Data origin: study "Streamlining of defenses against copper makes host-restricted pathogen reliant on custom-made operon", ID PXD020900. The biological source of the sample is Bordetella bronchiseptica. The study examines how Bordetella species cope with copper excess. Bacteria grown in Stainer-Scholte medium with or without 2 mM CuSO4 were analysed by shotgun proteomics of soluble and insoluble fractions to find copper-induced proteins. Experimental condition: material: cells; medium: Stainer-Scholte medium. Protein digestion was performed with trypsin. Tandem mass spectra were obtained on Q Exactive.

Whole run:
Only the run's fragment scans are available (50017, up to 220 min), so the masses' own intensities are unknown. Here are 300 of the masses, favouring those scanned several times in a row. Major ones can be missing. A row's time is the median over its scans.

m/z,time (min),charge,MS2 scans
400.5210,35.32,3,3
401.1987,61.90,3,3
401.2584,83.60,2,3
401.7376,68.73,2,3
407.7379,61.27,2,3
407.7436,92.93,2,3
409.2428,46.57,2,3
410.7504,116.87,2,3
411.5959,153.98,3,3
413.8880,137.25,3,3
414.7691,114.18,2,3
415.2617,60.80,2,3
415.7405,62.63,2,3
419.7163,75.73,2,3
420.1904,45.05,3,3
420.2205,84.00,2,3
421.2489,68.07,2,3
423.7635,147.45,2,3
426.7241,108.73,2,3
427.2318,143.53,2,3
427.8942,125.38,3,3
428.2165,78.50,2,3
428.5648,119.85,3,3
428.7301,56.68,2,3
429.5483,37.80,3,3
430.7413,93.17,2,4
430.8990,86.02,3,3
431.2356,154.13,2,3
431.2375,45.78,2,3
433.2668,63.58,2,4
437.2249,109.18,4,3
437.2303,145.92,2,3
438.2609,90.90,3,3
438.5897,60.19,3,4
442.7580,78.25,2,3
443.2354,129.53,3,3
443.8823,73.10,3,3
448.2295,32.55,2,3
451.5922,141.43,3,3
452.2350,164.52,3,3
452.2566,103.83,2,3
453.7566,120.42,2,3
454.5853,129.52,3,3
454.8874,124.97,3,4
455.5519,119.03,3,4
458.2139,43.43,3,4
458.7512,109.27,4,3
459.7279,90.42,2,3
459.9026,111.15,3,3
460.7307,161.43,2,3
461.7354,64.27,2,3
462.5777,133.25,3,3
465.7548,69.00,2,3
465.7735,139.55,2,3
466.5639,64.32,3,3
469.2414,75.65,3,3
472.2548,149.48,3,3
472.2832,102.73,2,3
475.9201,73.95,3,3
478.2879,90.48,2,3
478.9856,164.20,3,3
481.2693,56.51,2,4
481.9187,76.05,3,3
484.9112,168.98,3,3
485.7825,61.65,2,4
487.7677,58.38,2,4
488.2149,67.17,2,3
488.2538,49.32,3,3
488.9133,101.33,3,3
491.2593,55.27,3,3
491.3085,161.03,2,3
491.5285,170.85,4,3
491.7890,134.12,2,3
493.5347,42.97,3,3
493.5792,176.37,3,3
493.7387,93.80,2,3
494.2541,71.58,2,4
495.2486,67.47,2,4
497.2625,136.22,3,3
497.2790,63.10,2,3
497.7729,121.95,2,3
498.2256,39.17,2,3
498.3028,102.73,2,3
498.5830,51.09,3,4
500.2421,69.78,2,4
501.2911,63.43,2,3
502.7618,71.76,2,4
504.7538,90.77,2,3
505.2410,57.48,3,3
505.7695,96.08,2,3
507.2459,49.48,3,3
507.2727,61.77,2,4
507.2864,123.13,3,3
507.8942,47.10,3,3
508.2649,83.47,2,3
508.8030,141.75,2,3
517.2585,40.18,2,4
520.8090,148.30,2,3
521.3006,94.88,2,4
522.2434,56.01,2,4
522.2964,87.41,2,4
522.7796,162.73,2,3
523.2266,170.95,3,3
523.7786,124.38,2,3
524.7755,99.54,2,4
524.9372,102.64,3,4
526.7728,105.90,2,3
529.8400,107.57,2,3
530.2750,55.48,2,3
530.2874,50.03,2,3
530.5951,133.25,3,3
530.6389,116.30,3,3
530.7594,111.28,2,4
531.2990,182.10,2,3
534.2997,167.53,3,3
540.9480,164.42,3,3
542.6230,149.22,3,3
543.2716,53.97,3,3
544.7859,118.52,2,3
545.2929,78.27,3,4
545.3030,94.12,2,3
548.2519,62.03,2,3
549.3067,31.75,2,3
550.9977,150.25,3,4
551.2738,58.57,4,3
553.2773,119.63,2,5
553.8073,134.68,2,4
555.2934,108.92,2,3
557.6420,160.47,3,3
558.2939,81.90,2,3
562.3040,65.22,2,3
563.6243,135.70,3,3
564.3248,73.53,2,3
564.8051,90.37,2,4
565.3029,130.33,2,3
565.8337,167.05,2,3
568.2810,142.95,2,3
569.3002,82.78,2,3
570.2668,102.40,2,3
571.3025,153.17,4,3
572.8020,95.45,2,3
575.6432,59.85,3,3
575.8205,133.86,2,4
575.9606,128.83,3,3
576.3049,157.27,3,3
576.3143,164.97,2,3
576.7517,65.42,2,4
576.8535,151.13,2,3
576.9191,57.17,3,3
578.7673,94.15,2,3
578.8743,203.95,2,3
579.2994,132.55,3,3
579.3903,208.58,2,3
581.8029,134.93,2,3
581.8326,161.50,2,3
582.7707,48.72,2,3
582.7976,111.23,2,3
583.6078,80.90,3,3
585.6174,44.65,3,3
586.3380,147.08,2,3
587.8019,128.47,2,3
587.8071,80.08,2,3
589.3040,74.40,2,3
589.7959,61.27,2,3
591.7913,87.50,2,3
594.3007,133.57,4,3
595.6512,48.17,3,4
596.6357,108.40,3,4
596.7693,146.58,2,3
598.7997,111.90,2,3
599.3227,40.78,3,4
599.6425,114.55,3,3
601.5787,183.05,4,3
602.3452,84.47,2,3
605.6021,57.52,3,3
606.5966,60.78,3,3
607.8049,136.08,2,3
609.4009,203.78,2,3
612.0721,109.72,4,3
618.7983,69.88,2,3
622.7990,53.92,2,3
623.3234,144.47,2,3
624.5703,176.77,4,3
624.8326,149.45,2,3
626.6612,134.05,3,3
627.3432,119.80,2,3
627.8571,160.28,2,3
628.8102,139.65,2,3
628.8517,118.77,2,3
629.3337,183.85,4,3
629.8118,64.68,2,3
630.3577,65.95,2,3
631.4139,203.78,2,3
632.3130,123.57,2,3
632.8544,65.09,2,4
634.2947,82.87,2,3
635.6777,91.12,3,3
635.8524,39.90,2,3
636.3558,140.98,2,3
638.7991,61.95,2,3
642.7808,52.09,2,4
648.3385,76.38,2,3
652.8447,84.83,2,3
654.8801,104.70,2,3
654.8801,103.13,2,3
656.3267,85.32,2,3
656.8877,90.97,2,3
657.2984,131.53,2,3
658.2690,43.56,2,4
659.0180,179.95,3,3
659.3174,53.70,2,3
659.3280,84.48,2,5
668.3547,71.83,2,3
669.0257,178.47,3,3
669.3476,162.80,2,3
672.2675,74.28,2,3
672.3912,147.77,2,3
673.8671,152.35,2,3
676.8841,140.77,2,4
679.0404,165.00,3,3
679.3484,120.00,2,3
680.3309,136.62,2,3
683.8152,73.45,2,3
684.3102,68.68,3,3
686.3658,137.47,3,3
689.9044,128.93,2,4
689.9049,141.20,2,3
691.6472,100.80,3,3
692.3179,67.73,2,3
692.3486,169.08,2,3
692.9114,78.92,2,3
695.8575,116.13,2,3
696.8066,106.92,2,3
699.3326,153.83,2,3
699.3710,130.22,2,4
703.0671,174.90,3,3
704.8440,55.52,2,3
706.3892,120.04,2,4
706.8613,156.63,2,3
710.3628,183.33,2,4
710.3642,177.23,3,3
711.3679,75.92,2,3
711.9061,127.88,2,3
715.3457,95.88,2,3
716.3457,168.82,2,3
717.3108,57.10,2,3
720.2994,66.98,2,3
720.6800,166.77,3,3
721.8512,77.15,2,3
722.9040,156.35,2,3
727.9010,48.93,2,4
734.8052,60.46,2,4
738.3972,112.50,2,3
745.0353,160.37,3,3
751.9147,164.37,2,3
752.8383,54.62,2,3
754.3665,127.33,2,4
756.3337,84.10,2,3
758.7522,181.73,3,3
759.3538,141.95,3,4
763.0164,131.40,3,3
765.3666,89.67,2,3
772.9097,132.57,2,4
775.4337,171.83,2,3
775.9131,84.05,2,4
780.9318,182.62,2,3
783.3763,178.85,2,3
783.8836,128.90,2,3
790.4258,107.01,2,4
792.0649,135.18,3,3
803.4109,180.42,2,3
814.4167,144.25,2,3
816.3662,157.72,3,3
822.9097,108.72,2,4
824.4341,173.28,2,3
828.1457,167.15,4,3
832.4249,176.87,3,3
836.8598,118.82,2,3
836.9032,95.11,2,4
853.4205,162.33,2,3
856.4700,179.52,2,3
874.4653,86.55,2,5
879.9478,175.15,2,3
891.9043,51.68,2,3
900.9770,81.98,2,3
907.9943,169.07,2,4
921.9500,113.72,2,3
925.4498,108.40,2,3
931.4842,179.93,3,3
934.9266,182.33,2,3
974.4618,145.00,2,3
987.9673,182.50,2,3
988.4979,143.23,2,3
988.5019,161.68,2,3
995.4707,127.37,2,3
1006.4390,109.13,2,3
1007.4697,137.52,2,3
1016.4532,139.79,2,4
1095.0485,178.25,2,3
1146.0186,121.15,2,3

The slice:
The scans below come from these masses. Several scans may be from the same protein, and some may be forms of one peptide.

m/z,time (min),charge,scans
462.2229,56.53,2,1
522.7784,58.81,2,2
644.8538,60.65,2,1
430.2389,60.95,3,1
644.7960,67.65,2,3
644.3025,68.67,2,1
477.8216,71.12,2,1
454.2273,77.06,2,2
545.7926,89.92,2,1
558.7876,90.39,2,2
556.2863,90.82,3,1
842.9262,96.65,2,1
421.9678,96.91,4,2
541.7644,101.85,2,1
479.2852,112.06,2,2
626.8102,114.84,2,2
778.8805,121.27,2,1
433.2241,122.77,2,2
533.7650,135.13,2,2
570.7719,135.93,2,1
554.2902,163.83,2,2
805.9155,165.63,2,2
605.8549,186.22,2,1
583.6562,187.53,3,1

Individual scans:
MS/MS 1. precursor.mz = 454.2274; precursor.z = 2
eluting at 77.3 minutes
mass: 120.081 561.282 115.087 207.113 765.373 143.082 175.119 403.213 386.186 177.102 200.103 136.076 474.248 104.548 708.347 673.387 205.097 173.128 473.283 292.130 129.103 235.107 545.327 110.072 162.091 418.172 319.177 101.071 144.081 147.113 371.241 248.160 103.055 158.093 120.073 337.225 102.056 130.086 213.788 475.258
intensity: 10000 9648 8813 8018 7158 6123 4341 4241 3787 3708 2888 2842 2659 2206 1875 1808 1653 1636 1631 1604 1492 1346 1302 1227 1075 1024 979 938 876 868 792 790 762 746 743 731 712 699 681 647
Ion assignments: immonium F = 120.081, y5 = 561.282, a2 = 115.087, int(FS-CO) = 207.113, y7 = 765.373, b2 = 143.082, y1 = 175.119, y3 = 403.213, y3-NH3 = 386.186, int(GF-CO) = 177.102, b3 = 200.103, y4 = 474.248, y6 = 708.347, int(GF) = 205.097, int(GFS) = 292.130, int(FS) = 235.107, y1-NH3 = 158.093
Best candidate: AAGFSAPMR, probability 99%

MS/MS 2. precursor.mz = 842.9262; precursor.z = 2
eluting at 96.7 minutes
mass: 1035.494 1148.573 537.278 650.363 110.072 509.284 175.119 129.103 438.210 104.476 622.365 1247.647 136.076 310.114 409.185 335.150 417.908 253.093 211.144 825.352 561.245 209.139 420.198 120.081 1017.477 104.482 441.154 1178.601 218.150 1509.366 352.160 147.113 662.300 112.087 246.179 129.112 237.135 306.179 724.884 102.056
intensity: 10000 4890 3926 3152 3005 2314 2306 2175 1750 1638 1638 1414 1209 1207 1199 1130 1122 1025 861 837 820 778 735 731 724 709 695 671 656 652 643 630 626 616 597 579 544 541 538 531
Ion assignments: y8 = 1035.494, y9 = 1148.573, b5 = 537.278, b6 = 650.363, immonium H = 110.072, a5 = 509.284, y1 = 175.119, b4 = 438.210, a6 = 622.365, y10 = 1247.647, immonium Y = 136.076, int(GDH) = 310.114, int(GDHV) = 409.185, y2 = 335.150, int(DH) = 253.093, int(IP) = 211.144, y6 = 825.352, y4 = 561.245, int(HV-CO) = 209.139, b4-H2O = 420.198, y8-H2O = 1017.477, int(DHV) = 352.160, immonium R-NH3 = 112.087, immonium R = 129.112, int(HV) = 237.135, immonium E = 102.056
Best candidate: KGDHVIPLYTPEC(cam)R, probability 99%

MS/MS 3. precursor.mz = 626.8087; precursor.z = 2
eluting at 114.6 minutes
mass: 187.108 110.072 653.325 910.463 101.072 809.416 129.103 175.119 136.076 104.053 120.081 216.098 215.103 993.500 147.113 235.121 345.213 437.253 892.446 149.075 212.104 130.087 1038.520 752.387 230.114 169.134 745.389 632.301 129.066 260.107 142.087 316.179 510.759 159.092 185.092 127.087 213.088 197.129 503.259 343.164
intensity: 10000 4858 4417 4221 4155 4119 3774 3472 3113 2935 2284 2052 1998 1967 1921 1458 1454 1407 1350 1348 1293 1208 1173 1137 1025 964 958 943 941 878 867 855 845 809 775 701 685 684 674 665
Ion assignments: a2 = 187.108, y5 = 653.325, y8 = 910.463, immonium Q = 101.072, y7 = 809.416, y1 = 175.119, immonium Y = 136.076, b2 = 215.103, y3 = 437.253, y8-H2O = 892.446, int(QT-H2O) = 212.104, y9 = 1038.520, y6 = 752.387, int(QT) = 230.114, y9-H2O++ = 510.759, b3 = 343.164
Best candidate: DVQTGVSEYVR, probability 99%

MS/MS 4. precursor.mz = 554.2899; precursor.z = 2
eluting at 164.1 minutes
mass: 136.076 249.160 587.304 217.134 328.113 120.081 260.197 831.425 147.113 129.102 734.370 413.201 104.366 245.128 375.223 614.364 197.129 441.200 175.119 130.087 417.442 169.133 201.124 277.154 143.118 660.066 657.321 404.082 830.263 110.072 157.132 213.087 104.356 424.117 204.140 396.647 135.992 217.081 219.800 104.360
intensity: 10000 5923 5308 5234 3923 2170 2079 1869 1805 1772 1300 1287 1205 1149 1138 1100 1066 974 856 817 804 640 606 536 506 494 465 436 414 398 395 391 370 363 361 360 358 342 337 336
Ion assignments: immonium Y = 136.076, a2 = 249.160, y5 = 587.304, int(PF-CO) = 217.134, int(PDD) = 328.113, immonium F = 120.081, y2 = 260.197, y7 = 831.425, y1 = 147.113, y1-H2O = 129.102, y6 = 734.370, int(PF) = 245.128, y3 = 375.223, int(PDDL) = 441.200, y1-NH3 = 130.087, b2 = 277.154, int(PD) = 213.087
Best candidate: YIPFPDDLK, probability 99%

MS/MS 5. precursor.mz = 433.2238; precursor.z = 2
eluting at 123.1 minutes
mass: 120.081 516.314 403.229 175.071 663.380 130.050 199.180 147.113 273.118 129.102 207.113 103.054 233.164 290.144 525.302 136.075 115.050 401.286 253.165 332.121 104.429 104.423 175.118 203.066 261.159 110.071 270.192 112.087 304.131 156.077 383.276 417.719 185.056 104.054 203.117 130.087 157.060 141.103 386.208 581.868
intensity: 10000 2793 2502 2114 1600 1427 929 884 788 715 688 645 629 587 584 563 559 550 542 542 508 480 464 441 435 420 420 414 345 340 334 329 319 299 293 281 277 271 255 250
Ion assignments: immonium F = 120.081, y4 = 516.314, y3 = 403.229, a2 = 175.071, y5 = 663.380, y2-NH3 = 273.118, int(FL-CO) = 233.164, y2 = 290.144, b3-H2O = 332.121, b2 = 203.066, int(FL) = 261.159, int(IR) = 270.192, immonium R-NH3 = 112.087, int(LIR) = 383.276, b2-H2O = 185.056
Best candidate: DSFLIRD, probability 98%

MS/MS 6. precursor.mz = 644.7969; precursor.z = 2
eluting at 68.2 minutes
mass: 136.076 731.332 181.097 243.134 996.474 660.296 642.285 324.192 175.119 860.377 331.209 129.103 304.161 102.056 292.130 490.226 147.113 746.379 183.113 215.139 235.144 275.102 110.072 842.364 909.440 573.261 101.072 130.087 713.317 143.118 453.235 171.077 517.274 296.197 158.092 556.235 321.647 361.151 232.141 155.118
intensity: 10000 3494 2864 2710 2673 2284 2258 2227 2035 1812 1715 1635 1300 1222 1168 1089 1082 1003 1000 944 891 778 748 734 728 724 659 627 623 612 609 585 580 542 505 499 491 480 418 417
Ion assignments: immonium Y = 136.076, y9 = 996.474, y1 = 175.119, y3 = 331.209, b2 = 292.130, y9-NH3++ = 490.226, y7 = 746.379, b2-NH3 = 275.102, b7 = 842.364, y8 = 909.440, immonium Q = 101.072, y5 = 517.274, y1-NH3 = 158.092, b3-H2O = 361.151, y2 = 232.141
Best candidate: YQSYTQADVGR at M+1, probability 90%

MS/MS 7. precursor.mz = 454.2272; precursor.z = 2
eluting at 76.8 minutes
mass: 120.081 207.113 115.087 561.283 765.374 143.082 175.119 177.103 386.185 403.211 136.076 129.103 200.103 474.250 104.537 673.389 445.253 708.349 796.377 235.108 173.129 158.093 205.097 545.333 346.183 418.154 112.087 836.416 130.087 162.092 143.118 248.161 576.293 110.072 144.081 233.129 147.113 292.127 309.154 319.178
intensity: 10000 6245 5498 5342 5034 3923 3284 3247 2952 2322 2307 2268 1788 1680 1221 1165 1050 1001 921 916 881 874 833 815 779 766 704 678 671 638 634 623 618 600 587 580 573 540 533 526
The same precursor as scan 1. The peaks in common include scan 1's b2, b3, y1, y3, y4, y5, y6 and y7.
Ion assignments: immonium F = 120.081, int(FS-CO) = 207.113, a2 = 115.087, y5 = 561.283, y7 = 765.374, b2 = 143.082, y1 = 175.119, int(GF-CO) = 177.103, y3-NH3 = 386.185, y3 = 403.211, b3 = 200.103, y4 = 474.250, y6 = 708.349, int(FS) = 235.108, y1-NH3 = 158.093, int(GF) = 205.097, immonium R-NH3 = 112.087, y8 = 836.416, int(GFS) = 292.127
Best candidate: AAGFSAPMR, probability 99%

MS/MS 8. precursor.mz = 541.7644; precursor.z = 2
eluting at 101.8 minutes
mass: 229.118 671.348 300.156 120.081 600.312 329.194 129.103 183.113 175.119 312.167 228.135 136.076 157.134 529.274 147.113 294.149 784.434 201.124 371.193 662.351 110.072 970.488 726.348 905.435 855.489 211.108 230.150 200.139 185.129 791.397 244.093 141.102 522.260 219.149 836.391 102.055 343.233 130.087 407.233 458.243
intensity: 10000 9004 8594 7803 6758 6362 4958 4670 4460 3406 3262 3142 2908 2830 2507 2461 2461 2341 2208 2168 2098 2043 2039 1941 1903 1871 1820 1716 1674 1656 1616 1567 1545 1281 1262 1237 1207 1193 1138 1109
Ion assignments: immonium F = 120.081, y1-H2O = 129.103, b2 = 228.135, y1 = 147.113, y2 = 294.149, y6-CH4SO = 662.351, y6 = 726.348, y8-CH4SO = 905.435, b2-NH3 = 211.108, y2-CH4SO = 230.150, a2 = 200.139, y7-CH4SO = 791.397, y4 = 522.260, immonium E = 102.055, y3-CH4SO = 343.233, y1-NH3 = 130.087, y3 = 407.233
Best candidate: INEGFDLM(ox)K, probability 99%
Likely co-fragmented peptide: IDALAAAEPGR (2+, m/z 542.29): y1 = 175.119, b2 = 229.118, b3 = 300.156, y3 = 329.194, y5 = 529.274, y6 = 600.312, y7 = 671.348, y8 = 784.434

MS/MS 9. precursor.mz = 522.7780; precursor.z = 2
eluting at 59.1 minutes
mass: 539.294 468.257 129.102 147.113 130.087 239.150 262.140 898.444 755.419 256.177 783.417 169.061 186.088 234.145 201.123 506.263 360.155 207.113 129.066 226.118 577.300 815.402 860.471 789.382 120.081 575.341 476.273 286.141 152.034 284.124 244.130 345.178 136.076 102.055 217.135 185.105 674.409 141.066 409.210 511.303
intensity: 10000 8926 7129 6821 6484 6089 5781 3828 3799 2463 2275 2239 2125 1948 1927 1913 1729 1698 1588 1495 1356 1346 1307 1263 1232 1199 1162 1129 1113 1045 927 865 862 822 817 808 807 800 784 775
Ion assignments: b5 = 539.294, b4 = 468.257, y1-H2O = 129.102, y1 = 147.113, y1-NH3 = 130.087, b2-NH3 = 239.150, y2 = 262.140, b8 = 898.444, a7 = 755.419, b2 = 256.177, b7 = 783.417, y4 = 506.263, int(PFD) = 360.155, b4-NH3++ = 226.118, y5 = 577.300, y7 = 789.382, immonium F = 120.081, int(PDA) = 284.124, y2-H2O = 244.130, y3 = 409.210, a5 = 511.303
Best candidate: VRPDAPFDK, probability 99%
Likely co-fragmented peptide: GQGEVVLESK (2+, m/z 523.28): b2 = 186.088, y2 = 234.145, y4 = 476.273, y5 = 575.341, y6 = 674.409, y8 = 860.471

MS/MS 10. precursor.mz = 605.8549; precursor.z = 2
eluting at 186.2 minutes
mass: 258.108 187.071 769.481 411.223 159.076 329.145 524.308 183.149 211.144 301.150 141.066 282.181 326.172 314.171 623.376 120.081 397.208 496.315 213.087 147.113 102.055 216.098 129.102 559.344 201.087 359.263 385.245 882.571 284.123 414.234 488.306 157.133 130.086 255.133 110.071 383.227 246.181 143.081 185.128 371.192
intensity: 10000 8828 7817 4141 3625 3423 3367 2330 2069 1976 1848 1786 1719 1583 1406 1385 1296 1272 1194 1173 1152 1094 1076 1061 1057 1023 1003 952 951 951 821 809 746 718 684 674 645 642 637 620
Ion assignments: b3 = 258.108, b2 = 187.071, y7 = 769.481, int(PLAE) = 411.223, a2 = 159.076, b4 = 329.145, int(PLAEL) = 524.308, int(LP-CO) = 183.149, int(LP) = 211.144, a4 = 301.150, int(ALP) = 282.181, int(LAE) = 314.171, int(PLAELV) = 623.376, y1 = 147.113, immonium E = 102.055, y1-H2O = 129.102, y5 = 559.344, int(EA) = 201.087, y3 = 359.263, y7++ = 385.245, y8 = 882.571, y4 = 488.306, int(AL-CO) = 157.133, y1-NH3 = 130.086, y2 = 246.181, int(AA) = 143.081, int(AL) = 185.128
Best candidate: GEAALPLAELVK, probability 99%

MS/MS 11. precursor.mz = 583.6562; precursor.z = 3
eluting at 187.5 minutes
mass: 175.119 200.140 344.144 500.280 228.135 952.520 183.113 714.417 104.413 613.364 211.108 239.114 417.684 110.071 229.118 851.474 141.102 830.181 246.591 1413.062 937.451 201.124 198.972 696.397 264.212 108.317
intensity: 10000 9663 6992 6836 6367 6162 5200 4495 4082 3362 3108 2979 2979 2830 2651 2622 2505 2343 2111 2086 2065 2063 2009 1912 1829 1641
Ion assignments: y1 = 175.119, a2 = 200.140, int(IDD) = 344.144, y4 = 500.280, b2 = 228.135, y8 = 952.520, y6 = 714.417, y5 = 613.364, b2-NH3 = 211.108, int(TH) = 239.114, immonium H = 110.071, int(ID) = 229.118, y7 = 851.474, int(ID-CO) = 201.124, y6-H2O = 696.397
Best candidate: INIDDLITHTLPLDR, probability 99%

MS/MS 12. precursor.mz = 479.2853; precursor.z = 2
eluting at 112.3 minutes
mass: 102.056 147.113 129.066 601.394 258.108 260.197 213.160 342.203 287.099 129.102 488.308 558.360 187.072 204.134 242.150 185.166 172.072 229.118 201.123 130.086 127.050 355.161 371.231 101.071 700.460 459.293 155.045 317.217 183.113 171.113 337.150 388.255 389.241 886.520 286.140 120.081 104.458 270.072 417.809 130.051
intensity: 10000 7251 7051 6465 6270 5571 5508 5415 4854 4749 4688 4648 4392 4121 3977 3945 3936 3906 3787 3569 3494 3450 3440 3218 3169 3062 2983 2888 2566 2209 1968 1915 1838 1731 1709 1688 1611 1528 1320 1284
Ion assignments: immonium E = 102.056, y1 = 147.113, b2 = 129.066, y5 = 601.394, b3 = 258.108, y2 = 260.197, int(EVL) = 342.203, y1-H2O = 129.102, y4 = 488.308, y1-NH3 = 130.086, y3-H2O = 371.231, a2 = 101.071, y6 = 700.460, y3 = 389.241, y8 = 886.520, int(GEV) = 286.140
Best candidate: AGEVLVEIK, probability 99%
Likely co-fragmented peptide: GNDIVAALGK (2+, m/z 479.27): b2 = 172.072, y2 = 204.134, b3 = 287.099, y3 = 317.217, y4 = 388.255, y5 = 459.293, y6 = 558.360

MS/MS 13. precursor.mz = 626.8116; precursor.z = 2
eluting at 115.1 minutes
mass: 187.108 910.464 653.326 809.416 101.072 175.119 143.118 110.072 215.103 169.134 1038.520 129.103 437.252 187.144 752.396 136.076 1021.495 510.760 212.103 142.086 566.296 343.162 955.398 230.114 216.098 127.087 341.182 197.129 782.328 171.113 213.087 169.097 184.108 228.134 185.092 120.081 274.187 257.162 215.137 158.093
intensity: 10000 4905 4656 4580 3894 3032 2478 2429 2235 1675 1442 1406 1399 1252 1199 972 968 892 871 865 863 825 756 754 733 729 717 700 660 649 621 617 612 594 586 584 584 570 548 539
Same precursor as scan 3. Shared peaks include scan 3's b3, y1, y3, y5, y6, y7, y8 and y9.
Ion assignments: a2 = 187.108, y8 = 910.464, y5 = 653.326, y7 = 809.416, immonium Q = 101.072, y1 = 175.119, b2 = 215.103, y9 = 1038.520, y3 = 437.252, y6 = 752.396, immonium Y = 136.076, y9-NH3 = 1021.495, y9-H2O++ = 510.760, int(QT-H2O) = 212.103, y4 = 566.296, b3 = 343.162, int(QT) = 230.114, int(VQ) = 228.134, y2 = 274.187, y2-NH3 = 257.162, y1-NH3 = 158.093
Best candidate: DVQTGVSEYVR, probability 99%

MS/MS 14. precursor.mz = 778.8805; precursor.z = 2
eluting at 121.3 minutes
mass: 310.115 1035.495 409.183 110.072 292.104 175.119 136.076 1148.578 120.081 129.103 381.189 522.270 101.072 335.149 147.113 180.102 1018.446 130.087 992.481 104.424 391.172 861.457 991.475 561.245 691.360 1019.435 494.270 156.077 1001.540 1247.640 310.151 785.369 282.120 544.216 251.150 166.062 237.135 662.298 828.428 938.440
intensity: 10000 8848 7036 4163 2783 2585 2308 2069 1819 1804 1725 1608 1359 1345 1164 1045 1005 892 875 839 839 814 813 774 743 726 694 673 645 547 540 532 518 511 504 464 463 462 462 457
Against scan 2, this peptide measures about 128.09 Da lighter. Recurring here: scan 2's y1, y2, y4, y8, y9 and y10. Shifted by that mass: that scan's b4 to 310.115 (b3 here), b5 to 409.183 (b4 here), b6 to 522.270 (b5 here).
Ion assignments: b3 = 310.115, y8 = 1035.495, b4 = 409.183, immonium H = 110.072, b3-H2O = 292.104, y1 = 175.119, immonium Y = 136.076, y9 = 1148.578, a4 = 381.189, b5 = 522.270, y2 = 335.149, b4-H2O = 391.172, y4 = 561.245, a5 = 494.270, y10 = 1247.640, a3 = 282.120, y4-NH3 = 544.216, int(HV) = 237.135, y5 = 662.298, y7 = 938.440
Best candidate: GDHVIPLYTPEC(cam)R, probability 99%

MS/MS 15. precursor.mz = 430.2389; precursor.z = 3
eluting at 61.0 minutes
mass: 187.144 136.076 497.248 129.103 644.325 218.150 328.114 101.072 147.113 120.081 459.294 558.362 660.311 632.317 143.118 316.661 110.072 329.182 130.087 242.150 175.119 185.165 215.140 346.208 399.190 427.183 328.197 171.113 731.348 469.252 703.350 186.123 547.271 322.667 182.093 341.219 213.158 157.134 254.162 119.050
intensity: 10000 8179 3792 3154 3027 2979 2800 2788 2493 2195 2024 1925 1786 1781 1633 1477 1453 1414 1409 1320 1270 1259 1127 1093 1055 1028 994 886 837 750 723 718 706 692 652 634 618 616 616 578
Ion assignments: immonium Y = 136.076, b4 = 497.248, y1-H2O = 129.103, y2 = 218.150, immonium Q = 101.072, y1 = 147.113, y4 = 459.294, y5 = 558.362, b5 = 660.311, a5 = 632.317, y3-NH3 = 329.182, y1-NH3 = 130.087, y3 = 346.208, y3-H2O = 328.197, b6 = 731.348, a4 = 469.252, a6 = 703.350, int(VLQ) = 341.219, b2 = 254.162
Best candidate: PRENYAVLQAK, probability 99%

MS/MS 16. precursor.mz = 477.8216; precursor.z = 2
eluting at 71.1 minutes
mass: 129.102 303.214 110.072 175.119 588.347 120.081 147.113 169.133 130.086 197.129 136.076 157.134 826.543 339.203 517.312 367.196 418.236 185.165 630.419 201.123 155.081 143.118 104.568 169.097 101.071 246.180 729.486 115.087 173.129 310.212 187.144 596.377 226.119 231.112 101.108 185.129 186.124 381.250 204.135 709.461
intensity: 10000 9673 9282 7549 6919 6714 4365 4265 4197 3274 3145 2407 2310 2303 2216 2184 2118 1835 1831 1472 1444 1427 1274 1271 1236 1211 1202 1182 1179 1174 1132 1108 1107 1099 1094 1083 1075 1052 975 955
Ion assignments: y1-H2O = 129.102, y1 = 147.113, y1-NH3 = 130.086, y8 = 826.543, y6 = 630.419, y2 = 246.180, y7 = 729.486, b6 = 596.377, a1 = 101.108, b7 = 709.461
Best candidate: KPVIASIVK, probability 99%

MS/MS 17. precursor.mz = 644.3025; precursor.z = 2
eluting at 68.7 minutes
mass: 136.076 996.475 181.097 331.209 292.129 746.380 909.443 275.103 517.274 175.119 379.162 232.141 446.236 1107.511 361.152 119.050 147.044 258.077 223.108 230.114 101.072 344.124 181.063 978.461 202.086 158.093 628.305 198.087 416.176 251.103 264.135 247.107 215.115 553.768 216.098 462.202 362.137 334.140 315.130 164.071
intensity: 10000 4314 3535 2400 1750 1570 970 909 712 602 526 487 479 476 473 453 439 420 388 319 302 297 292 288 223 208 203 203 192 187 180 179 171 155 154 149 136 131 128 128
Ion assignments: immonium Y = 136.076, y9 = 996.475, y3 = 331.209, b2 = 292.129, y7 = 746.380, y8 = 909.443, b2-NH3 = 275.103, y5 = 517.274, y1 = 175.119, b3 = 379.162, y2 = 232.141, y4 = 446.236, y10-NH3 = 1107.511, b3-H2O = 361.152, int(SY-CO) = 223.108, int(TQ) = 230.114, immonium Q = 101.072, y9-H2O = 978.461, y1-NH3 = 158.093, y6-NH3 = 628.305, int(QS-H2O) = 198.087, int(TQAD) = 416.176, int(SY) = 251.103, a2 = 264.135, y2-NH3 = 215.115, y10-H2O++ = 553.768, int(QS) = 216.098, b3-NH3 = 362.137, int(QAD) = 315.130
Best candidate: YQSYTQADVGR, probability 99%

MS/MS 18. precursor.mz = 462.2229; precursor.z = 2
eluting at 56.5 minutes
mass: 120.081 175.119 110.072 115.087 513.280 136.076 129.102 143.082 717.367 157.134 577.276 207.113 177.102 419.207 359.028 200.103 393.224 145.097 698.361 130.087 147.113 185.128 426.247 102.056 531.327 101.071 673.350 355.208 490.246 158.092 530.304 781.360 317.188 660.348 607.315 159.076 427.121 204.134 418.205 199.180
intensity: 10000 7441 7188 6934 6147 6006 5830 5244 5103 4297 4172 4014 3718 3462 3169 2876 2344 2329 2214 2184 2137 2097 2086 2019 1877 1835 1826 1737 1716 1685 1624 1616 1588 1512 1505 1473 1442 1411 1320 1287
Compared with scan 1, the neutral mass is about 15.99 Da heavier. Recurring here: scan 1's b2, b3 and y1. Moved by the same mass: that scan's y3 to 419.207, y4 to 490.246, y5 to 577.276, y7 to 781.360.
Ion assignments: immonium F = 120.081, y1 = 175.119, a2 = 115.087, y5-CH4SO = 513.280, b2 = 143.082, y7-CH4SO = 717.367, y5 = 577.276, y3 = 419.207, b3 = 200.103, y4-CH4SO = 426.247, y3-CH4SO = 355.208, y4 = 490.246, y1-NH3 = 158.092, y7 = 781.360, y6-CH4SO = 660.348
Best candidate: AAGFSAPM(ox)R, probability 99%

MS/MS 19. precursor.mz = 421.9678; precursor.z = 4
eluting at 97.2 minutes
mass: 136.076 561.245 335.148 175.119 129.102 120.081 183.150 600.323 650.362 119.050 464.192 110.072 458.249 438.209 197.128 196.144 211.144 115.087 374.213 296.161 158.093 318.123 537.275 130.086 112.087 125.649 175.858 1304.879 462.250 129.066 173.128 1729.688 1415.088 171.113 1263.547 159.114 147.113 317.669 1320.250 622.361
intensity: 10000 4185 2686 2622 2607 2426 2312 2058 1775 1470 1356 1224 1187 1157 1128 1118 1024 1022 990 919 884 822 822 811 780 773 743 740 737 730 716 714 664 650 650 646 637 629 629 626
The same neutral mass as scan 2, at another charge. Shared peaks include scan 2's b4, b5, b6, y1, y2 and y4.
Ion assignments: immonium Y = 136.076, y4 = 561.245, y2 = 335.148, y1 = 175.119, int(IP-CO) = 183.150, b6 = 650.362, y3 = 464.192, immonium H = 110.072, b4 = 438.209, int(IP) = 211.144, b7++ = 374.213, y1-NH3 = 158.093, y2-NH3 = 318.123, b5 = 537.275, immonium R-NH3 = 112.087
Best candidate: KGDHVIPLYTPEC(cam)R, probability 99%

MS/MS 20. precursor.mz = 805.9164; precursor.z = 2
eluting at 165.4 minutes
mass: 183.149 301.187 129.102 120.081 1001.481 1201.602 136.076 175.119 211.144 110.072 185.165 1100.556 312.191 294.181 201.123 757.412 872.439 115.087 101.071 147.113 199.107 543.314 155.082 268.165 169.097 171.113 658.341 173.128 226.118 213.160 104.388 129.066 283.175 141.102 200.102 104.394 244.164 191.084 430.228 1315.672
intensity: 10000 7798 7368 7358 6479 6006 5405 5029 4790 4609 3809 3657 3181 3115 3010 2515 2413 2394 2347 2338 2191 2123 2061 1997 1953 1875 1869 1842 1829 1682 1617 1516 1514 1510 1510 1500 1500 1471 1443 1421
Ion assignments: y3 = 301.187, y1-H2O = 129.102, y9 = 1001.481, y11 = 1201.602, y10 = 1100.556, int(PLT) = 312.191, int(PLT-H2O) = 294.181, y7 = 757.412, y8 = 872.439, a2 = 101.071, y1 = 147.113, y5 = 543.314, y6 = 658.341, int(GAP) = 226.118, b2 = 129.066, y3-H2O = 283.175, b3 = 200.102, y2 = 244.164, y4 = 430.228
Best candidate: AGAPLTVEDVDLEGPK, probability 99%

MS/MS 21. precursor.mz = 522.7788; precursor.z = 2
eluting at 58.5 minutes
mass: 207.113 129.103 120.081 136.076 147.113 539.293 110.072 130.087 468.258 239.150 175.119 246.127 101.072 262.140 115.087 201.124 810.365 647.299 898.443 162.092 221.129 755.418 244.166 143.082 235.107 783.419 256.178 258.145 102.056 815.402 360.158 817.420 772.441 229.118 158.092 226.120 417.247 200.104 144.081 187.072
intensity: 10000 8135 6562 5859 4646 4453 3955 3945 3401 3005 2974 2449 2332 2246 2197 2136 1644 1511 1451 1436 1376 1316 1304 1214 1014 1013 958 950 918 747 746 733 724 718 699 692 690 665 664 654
The same precursor as scan 9. The peaks in common include that scan's b2, b4, b5, b7, b8, y1 and y2.
Ion assignments: y1-H2O = 129.103, immonium F = 120.081, y1 = 147.113, b5 = 539.293, y1-NH3 = 130.087, b4 = 468.258, b2-NH3 = 239.150, y2 = 262.140, b8 = 898.443, a7 = 755.418, b7 = 783.419, b2 = 256.178, int(PFD) = 360.158, b4-NH3++ = 226.120
Best candidate: VRPDAPFDK, probability 99%

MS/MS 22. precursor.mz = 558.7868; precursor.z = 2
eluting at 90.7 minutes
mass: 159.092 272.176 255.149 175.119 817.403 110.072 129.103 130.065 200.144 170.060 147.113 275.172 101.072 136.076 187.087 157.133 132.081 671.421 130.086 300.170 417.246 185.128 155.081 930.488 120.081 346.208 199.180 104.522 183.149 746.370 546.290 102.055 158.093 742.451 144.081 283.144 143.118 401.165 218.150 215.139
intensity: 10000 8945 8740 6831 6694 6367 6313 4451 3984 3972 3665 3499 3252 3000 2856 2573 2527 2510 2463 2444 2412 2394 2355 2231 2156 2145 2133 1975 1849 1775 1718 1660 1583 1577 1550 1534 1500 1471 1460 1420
Ion assignments: immonium W = 159.092, a2 = 272.176, y9 = 817.403, y1-H2O = 129.103, y1 = 147.113, y3 = 275.172, y1-NH3 = 130.086, b2 = 300.170, y5 = 417.246, y10 = 930.488, y4 = 346.208, y8 = 746.370, y6 = 546.290, immonium E = 102.055, int(AAEE) = 401.165, y2 = 218.150
Best candidate: WLAAEEAAGAK, probability 99%

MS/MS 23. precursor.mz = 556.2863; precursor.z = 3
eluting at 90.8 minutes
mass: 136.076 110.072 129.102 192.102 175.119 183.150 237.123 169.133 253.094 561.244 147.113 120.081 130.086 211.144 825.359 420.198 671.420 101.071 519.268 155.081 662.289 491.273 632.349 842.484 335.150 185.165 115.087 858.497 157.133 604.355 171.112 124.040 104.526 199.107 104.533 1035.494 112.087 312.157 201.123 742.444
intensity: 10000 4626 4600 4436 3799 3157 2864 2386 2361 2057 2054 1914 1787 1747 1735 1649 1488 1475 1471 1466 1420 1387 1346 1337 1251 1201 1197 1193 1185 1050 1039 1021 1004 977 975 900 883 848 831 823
Relative to scan 2, the neutral mass is about 18.00 Da lighter. Shared peaks include scan 2's y1, y2, y4, y6 and y8. Shifted by that mass: that scan's b4 to 420.198, b5 to 519.268, b6 to 632.349.
Ion assignments: immonium Y = 136.076, immonium H = 110.072, y1 = 175.119, int(IP-CO) = 183.150, y4 = 561.244, int(IP) = 211.144, y6 = 825.359, b4 = 420.198, b5 = 519.268, y5 = 662.289, a5 = 491.273, b6 = 632.349, b8 = 842.484, y2 = 335.150, a6 = 604.355, int(TP-CO) = 171.112, int(TP) = 199.107, y8 = 1035.494, immonium R-NH3 = 112.087
Best candidate: KGD(-h2o)HVIPLYTPEC(cam)R, probability 85%

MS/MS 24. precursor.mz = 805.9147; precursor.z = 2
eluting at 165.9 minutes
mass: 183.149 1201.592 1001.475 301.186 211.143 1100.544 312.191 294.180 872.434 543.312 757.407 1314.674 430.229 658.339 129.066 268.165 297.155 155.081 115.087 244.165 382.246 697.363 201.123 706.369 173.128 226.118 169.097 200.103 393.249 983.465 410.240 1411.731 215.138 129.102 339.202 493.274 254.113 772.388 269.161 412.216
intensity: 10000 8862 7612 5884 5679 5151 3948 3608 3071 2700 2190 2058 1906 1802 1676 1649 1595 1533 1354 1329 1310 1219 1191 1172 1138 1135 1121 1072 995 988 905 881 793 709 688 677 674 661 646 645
The same precursor as scan 20. Recurring here: scan 20's y4, y5, y6, y7, y8, y9, y10 and y11.
Ion assignments: int(PL-CO) = 183.149, y11 = 1201.592, y9 = 1001.475, y3 = 301.186, int(PL) = 211.143, y10 = 1100.544, int(PLT) = 312.191, int(PLT-H2O) = 294.180, y8 = 872.434, y5 = 543.312, y7 = 757.407, y12 = 1314.674, y4 = 430.229, y6 = 658.339, b2 = 129.066, b4 = 297.155, int(GP) = 155.081, y2 = 244.165, a5 = 382.246, y13-H2O++ = 697.363, int(TV) = 201.123, y13++ = 706.369, int(TV-CO) = 173.128, int(GAP) = 226.118, int(AP) = 169.097, b3 = 200.103, y9-H2O = 983.465, b5 = 410.240, y13 = 1411.731, int(LT) = 215.138, y1-H2O = 129.102, int(GAPL) = 339.202, b6-H2O = 493.274, a4 = 269.161, y4-H2O = 412.216
Best candidate: AGAPLTVEDVDLEGPK, probability 99%

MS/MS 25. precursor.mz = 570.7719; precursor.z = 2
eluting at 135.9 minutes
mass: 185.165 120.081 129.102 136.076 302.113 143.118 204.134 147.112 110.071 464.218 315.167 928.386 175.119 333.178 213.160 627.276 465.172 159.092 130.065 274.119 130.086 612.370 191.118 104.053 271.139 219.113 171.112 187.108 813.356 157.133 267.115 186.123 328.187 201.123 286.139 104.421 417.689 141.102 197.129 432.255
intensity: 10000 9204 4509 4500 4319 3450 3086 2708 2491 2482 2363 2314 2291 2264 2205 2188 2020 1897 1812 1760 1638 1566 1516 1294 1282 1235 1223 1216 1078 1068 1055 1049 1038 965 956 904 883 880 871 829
Ion assignments: a2 = 185.165, y1-H2O = 129.102, immonium Y = 136.076, int(DW) = 302.113, y2 = 204.134, y1 = 147.112, y4 = 464.218, y3-H2O = 315.167, y7 = 928.386, y3 = 333.178, b2 = 213.160, y5 = 627.276, int(DWY) = 465.172, immonium W = 159.092, int(DW-CO) = 274.119, y1-NH3 = 130.086, immonium M = 104.053, y2-NH3 = 187.108, y6 = 813.356, y2-H2O = 186.123, b3 = 328.187
Best candidate: IVDWYMEGK, probability 99%

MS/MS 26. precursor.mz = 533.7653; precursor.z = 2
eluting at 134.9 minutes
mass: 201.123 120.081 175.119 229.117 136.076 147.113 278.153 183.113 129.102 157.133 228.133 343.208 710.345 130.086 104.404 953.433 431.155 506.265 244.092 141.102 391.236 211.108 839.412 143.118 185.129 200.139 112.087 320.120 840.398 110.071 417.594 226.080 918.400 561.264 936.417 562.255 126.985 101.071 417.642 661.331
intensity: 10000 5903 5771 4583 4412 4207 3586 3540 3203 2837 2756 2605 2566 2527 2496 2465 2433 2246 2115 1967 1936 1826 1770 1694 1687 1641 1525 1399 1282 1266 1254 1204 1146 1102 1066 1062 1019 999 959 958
Against scan 8, this peptide measures about 16.00 Da lighter. The peaks in common include that scan's b2 and y1. Shifted by that mass: scan 8's y2 to 278.153, y3 to 391.236, y4 to 506.265, y6 to 710.345.
Ion assignments: immonium F = 120.081, y1 = 147.113, y2 = 278.153, y1-H2O = 129.102, b2 = 228.133, y6 = 710.345, y1-NH3 = 130.086, y8 = 953.433, y4 = 506.265, y3 = 391.236, b2-NH3 = 211.108, y7 = 839.412, a2 = 200.139, int(GFD) = 320.120, b5 = 561.264, y8-NH3 = 936.417
Best candidate: INEGFDLMK, probability 99%

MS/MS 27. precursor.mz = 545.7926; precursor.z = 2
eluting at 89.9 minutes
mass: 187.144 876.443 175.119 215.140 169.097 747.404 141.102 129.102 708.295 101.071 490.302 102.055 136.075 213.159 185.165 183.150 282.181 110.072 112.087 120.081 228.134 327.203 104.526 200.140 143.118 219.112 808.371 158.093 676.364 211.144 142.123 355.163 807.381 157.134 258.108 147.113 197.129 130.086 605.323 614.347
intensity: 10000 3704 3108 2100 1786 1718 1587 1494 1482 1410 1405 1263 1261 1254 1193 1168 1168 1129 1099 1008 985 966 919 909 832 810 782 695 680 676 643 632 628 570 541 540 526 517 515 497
Ion assignments: a2 = 187.144, y8 = 876.443, y1 = 175.119, b2 = 215.140, y7 = 747.404, y4 = 490.302, immonium E = 102.055, immonium R-NH3 = 112.087, y1-NH3 = 158.093, y6 = 676.364, int(AAD) = 258.108, b2-H2O = 197.129, y5 = 605.323
Best candidate: TIEAADLTTR, probability 99%

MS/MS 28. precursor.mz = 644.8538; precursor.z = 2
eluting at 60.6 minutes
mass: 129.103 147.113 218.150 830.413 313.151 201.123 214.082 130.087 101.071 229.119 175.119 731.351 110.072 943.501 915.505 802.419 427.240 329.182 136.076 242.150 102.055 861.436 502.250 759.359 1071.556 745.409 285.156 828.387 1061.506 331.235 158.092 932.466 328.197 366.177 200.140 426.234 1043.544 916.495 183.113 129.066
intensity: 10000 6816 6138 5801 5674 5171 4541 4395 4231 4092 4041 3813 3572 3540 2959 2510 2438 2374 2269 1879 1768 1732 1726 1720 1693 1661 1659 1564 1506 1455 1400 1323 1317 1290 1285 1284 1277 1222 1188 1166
The same neutral mass as scan 15, at another charge and at about the same time. The peaks in common include scan 15's b6, y1 and y2.
Ion assignments: y1-H2O = 129.103, y1 = 147.113, y2 = 218.150, b7 = 830.413, y2-NH3 = 201.123, y1-NH3 = 130.087, immonium Q = 101.071, b6 = 731.351, b8 = 943.501, a8 = 915.505, a7 = 802.419, y3-NH3 = 329.182, immonium Y = 136.076, immonium E = 102.055, b9 = 1071.556, y3-H2O = 328.197, b6++ = 366.177, y2-H2O = 200.140
Best candidate: PRENYAVLQAK, probability 99%
Likely co-fragmented peptide: VEEAGNTEEALK (2+, m/z 645.31): b2 = 229.119, y3 = 331.235, y8 = 861.436, y9 = 932.466, y10 = 1061.506

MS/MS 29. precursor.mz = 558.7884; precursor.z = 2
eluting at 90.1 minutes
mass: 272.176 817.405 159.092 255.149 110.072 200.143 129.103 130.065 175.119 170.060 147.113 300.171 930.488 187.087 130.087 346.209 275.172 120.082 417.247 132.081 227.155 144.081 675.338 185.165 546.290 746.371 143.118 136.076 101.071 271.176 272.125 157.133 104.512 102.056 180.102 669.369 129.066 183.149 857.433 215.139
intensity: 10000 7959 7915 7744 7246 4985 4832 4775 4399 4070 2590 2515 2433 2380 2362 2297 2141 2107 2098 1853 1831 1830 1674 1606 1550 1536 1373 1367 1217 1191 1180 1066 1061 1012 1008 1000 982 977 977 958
Same precursor as scan 22. Recurring here: that scan's y1, y3, y4, y5, y6, y8, y9 and y10.
Ion assignments: a2 = 272.176, y9 = 817.405, immonium W = 159.092, y1-H2O = 129.103, y1 = 147.113, b2 = 300.171, y10 = 930.488, y1-NH3 = 130.087, y4 = 346.209, y3 = 275.172, y5 = 417.247, y7 = 675.338, y6 = 546.290, y8 = 746.371, int(AG-CO) = 101.071, int(AAE) = 272.125, immonium E = 102.056, int(AG) = 129.066
Best candidate: WLAAEEAAGAK, probability 99%

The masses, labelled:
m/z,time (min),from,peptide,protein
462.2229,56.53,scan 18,AAGFSAPM(ox)R,hldD
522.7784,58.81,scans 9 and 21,VRPDAPFDK,adhI
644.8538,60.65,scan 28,PRENYAVLQAK,H-NS histone family protein (A0ABR4RFV6)
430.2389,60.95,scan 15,PRENYAVLQAK,H-NS histone family protein (A0ABR4RFV6)
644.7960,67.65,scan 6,YQSYTQADVGR at M+1,hldD
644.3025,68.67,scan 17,YQSYTQADVGR,hldD
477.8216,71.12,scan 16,KPVIASIVK,H-NS histone family protein (A0ABR4RFV6)
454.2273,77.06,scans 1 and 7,AAGFSAPMR,hldD
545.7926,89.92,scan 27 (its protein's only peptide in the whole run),TIEAADLTTR,flgA (rests on one peptide)
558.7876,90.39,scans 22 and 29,WLAAEEAAGAK,H-NS histone family protein (A0ABR4RFV6)
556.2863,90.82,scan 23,KGD(-h2o)HVIPLYTPEC(cam)R,adhI
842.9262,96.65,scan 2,KGDHVIPLYTPEC(cam)R,adhI
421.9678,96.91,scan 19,KGDHVIPLYTPEC(cam)R,adhI
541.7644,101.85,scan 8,INEGFDLM(ox)K,adhI
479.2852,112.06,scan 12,AGEVLVEIK,adhI
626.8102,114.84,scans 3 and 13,DVQTGVSEYVR,hldD
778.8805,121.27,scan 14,GDHVIPLYTPEC(cam)R,adhI
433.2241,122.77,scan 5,DSFLIRD,H-NS histone family protein (A0ABR4RFV6)
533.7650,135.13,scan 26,INEGFDLMK,adhI
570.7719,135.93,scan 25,IVDWYMEGK,adhI
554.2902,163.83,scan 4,YIPFPDDLK,hldD
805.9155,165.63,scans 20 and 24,AGAPLTVEDVDLEGPK,adhI
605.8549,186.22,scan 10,GEAALPLAELVK,hldD
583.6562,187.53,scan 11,INIDDLITHTLPLDR,adhI

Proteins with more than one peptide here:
- Scans 1, 3, 4, 6, 7, 10, 13, 17 and 18: 5 peptides of ADP-L-glycero-D-manno-heptose-6-epimerase (hldD, Q7WGU9). These scans cover residues 263-274, 280-288, 291-301 and 304-323 of its 329 residues.
- Scans 2, 8, 9, 11, 12, 14, 19, 20, 21, 23, 24, 25 and 26: 8 peptides of S-(hydroxymethyl)glutathione dehydrogenase (adhI, A0A0H3LTI0). These scans cover residues 11-35, 80-93, 155-163 and 325-357 of its 368 residues.
- Scans 5, 15, 16, 22, 28 and 29: 4 peptides of H-NS histone family protein (L490_1724, A0ABR4RFV6). These scans cover residues 2-12, 33-41, 105-115 and 117-123 of its 123 residues.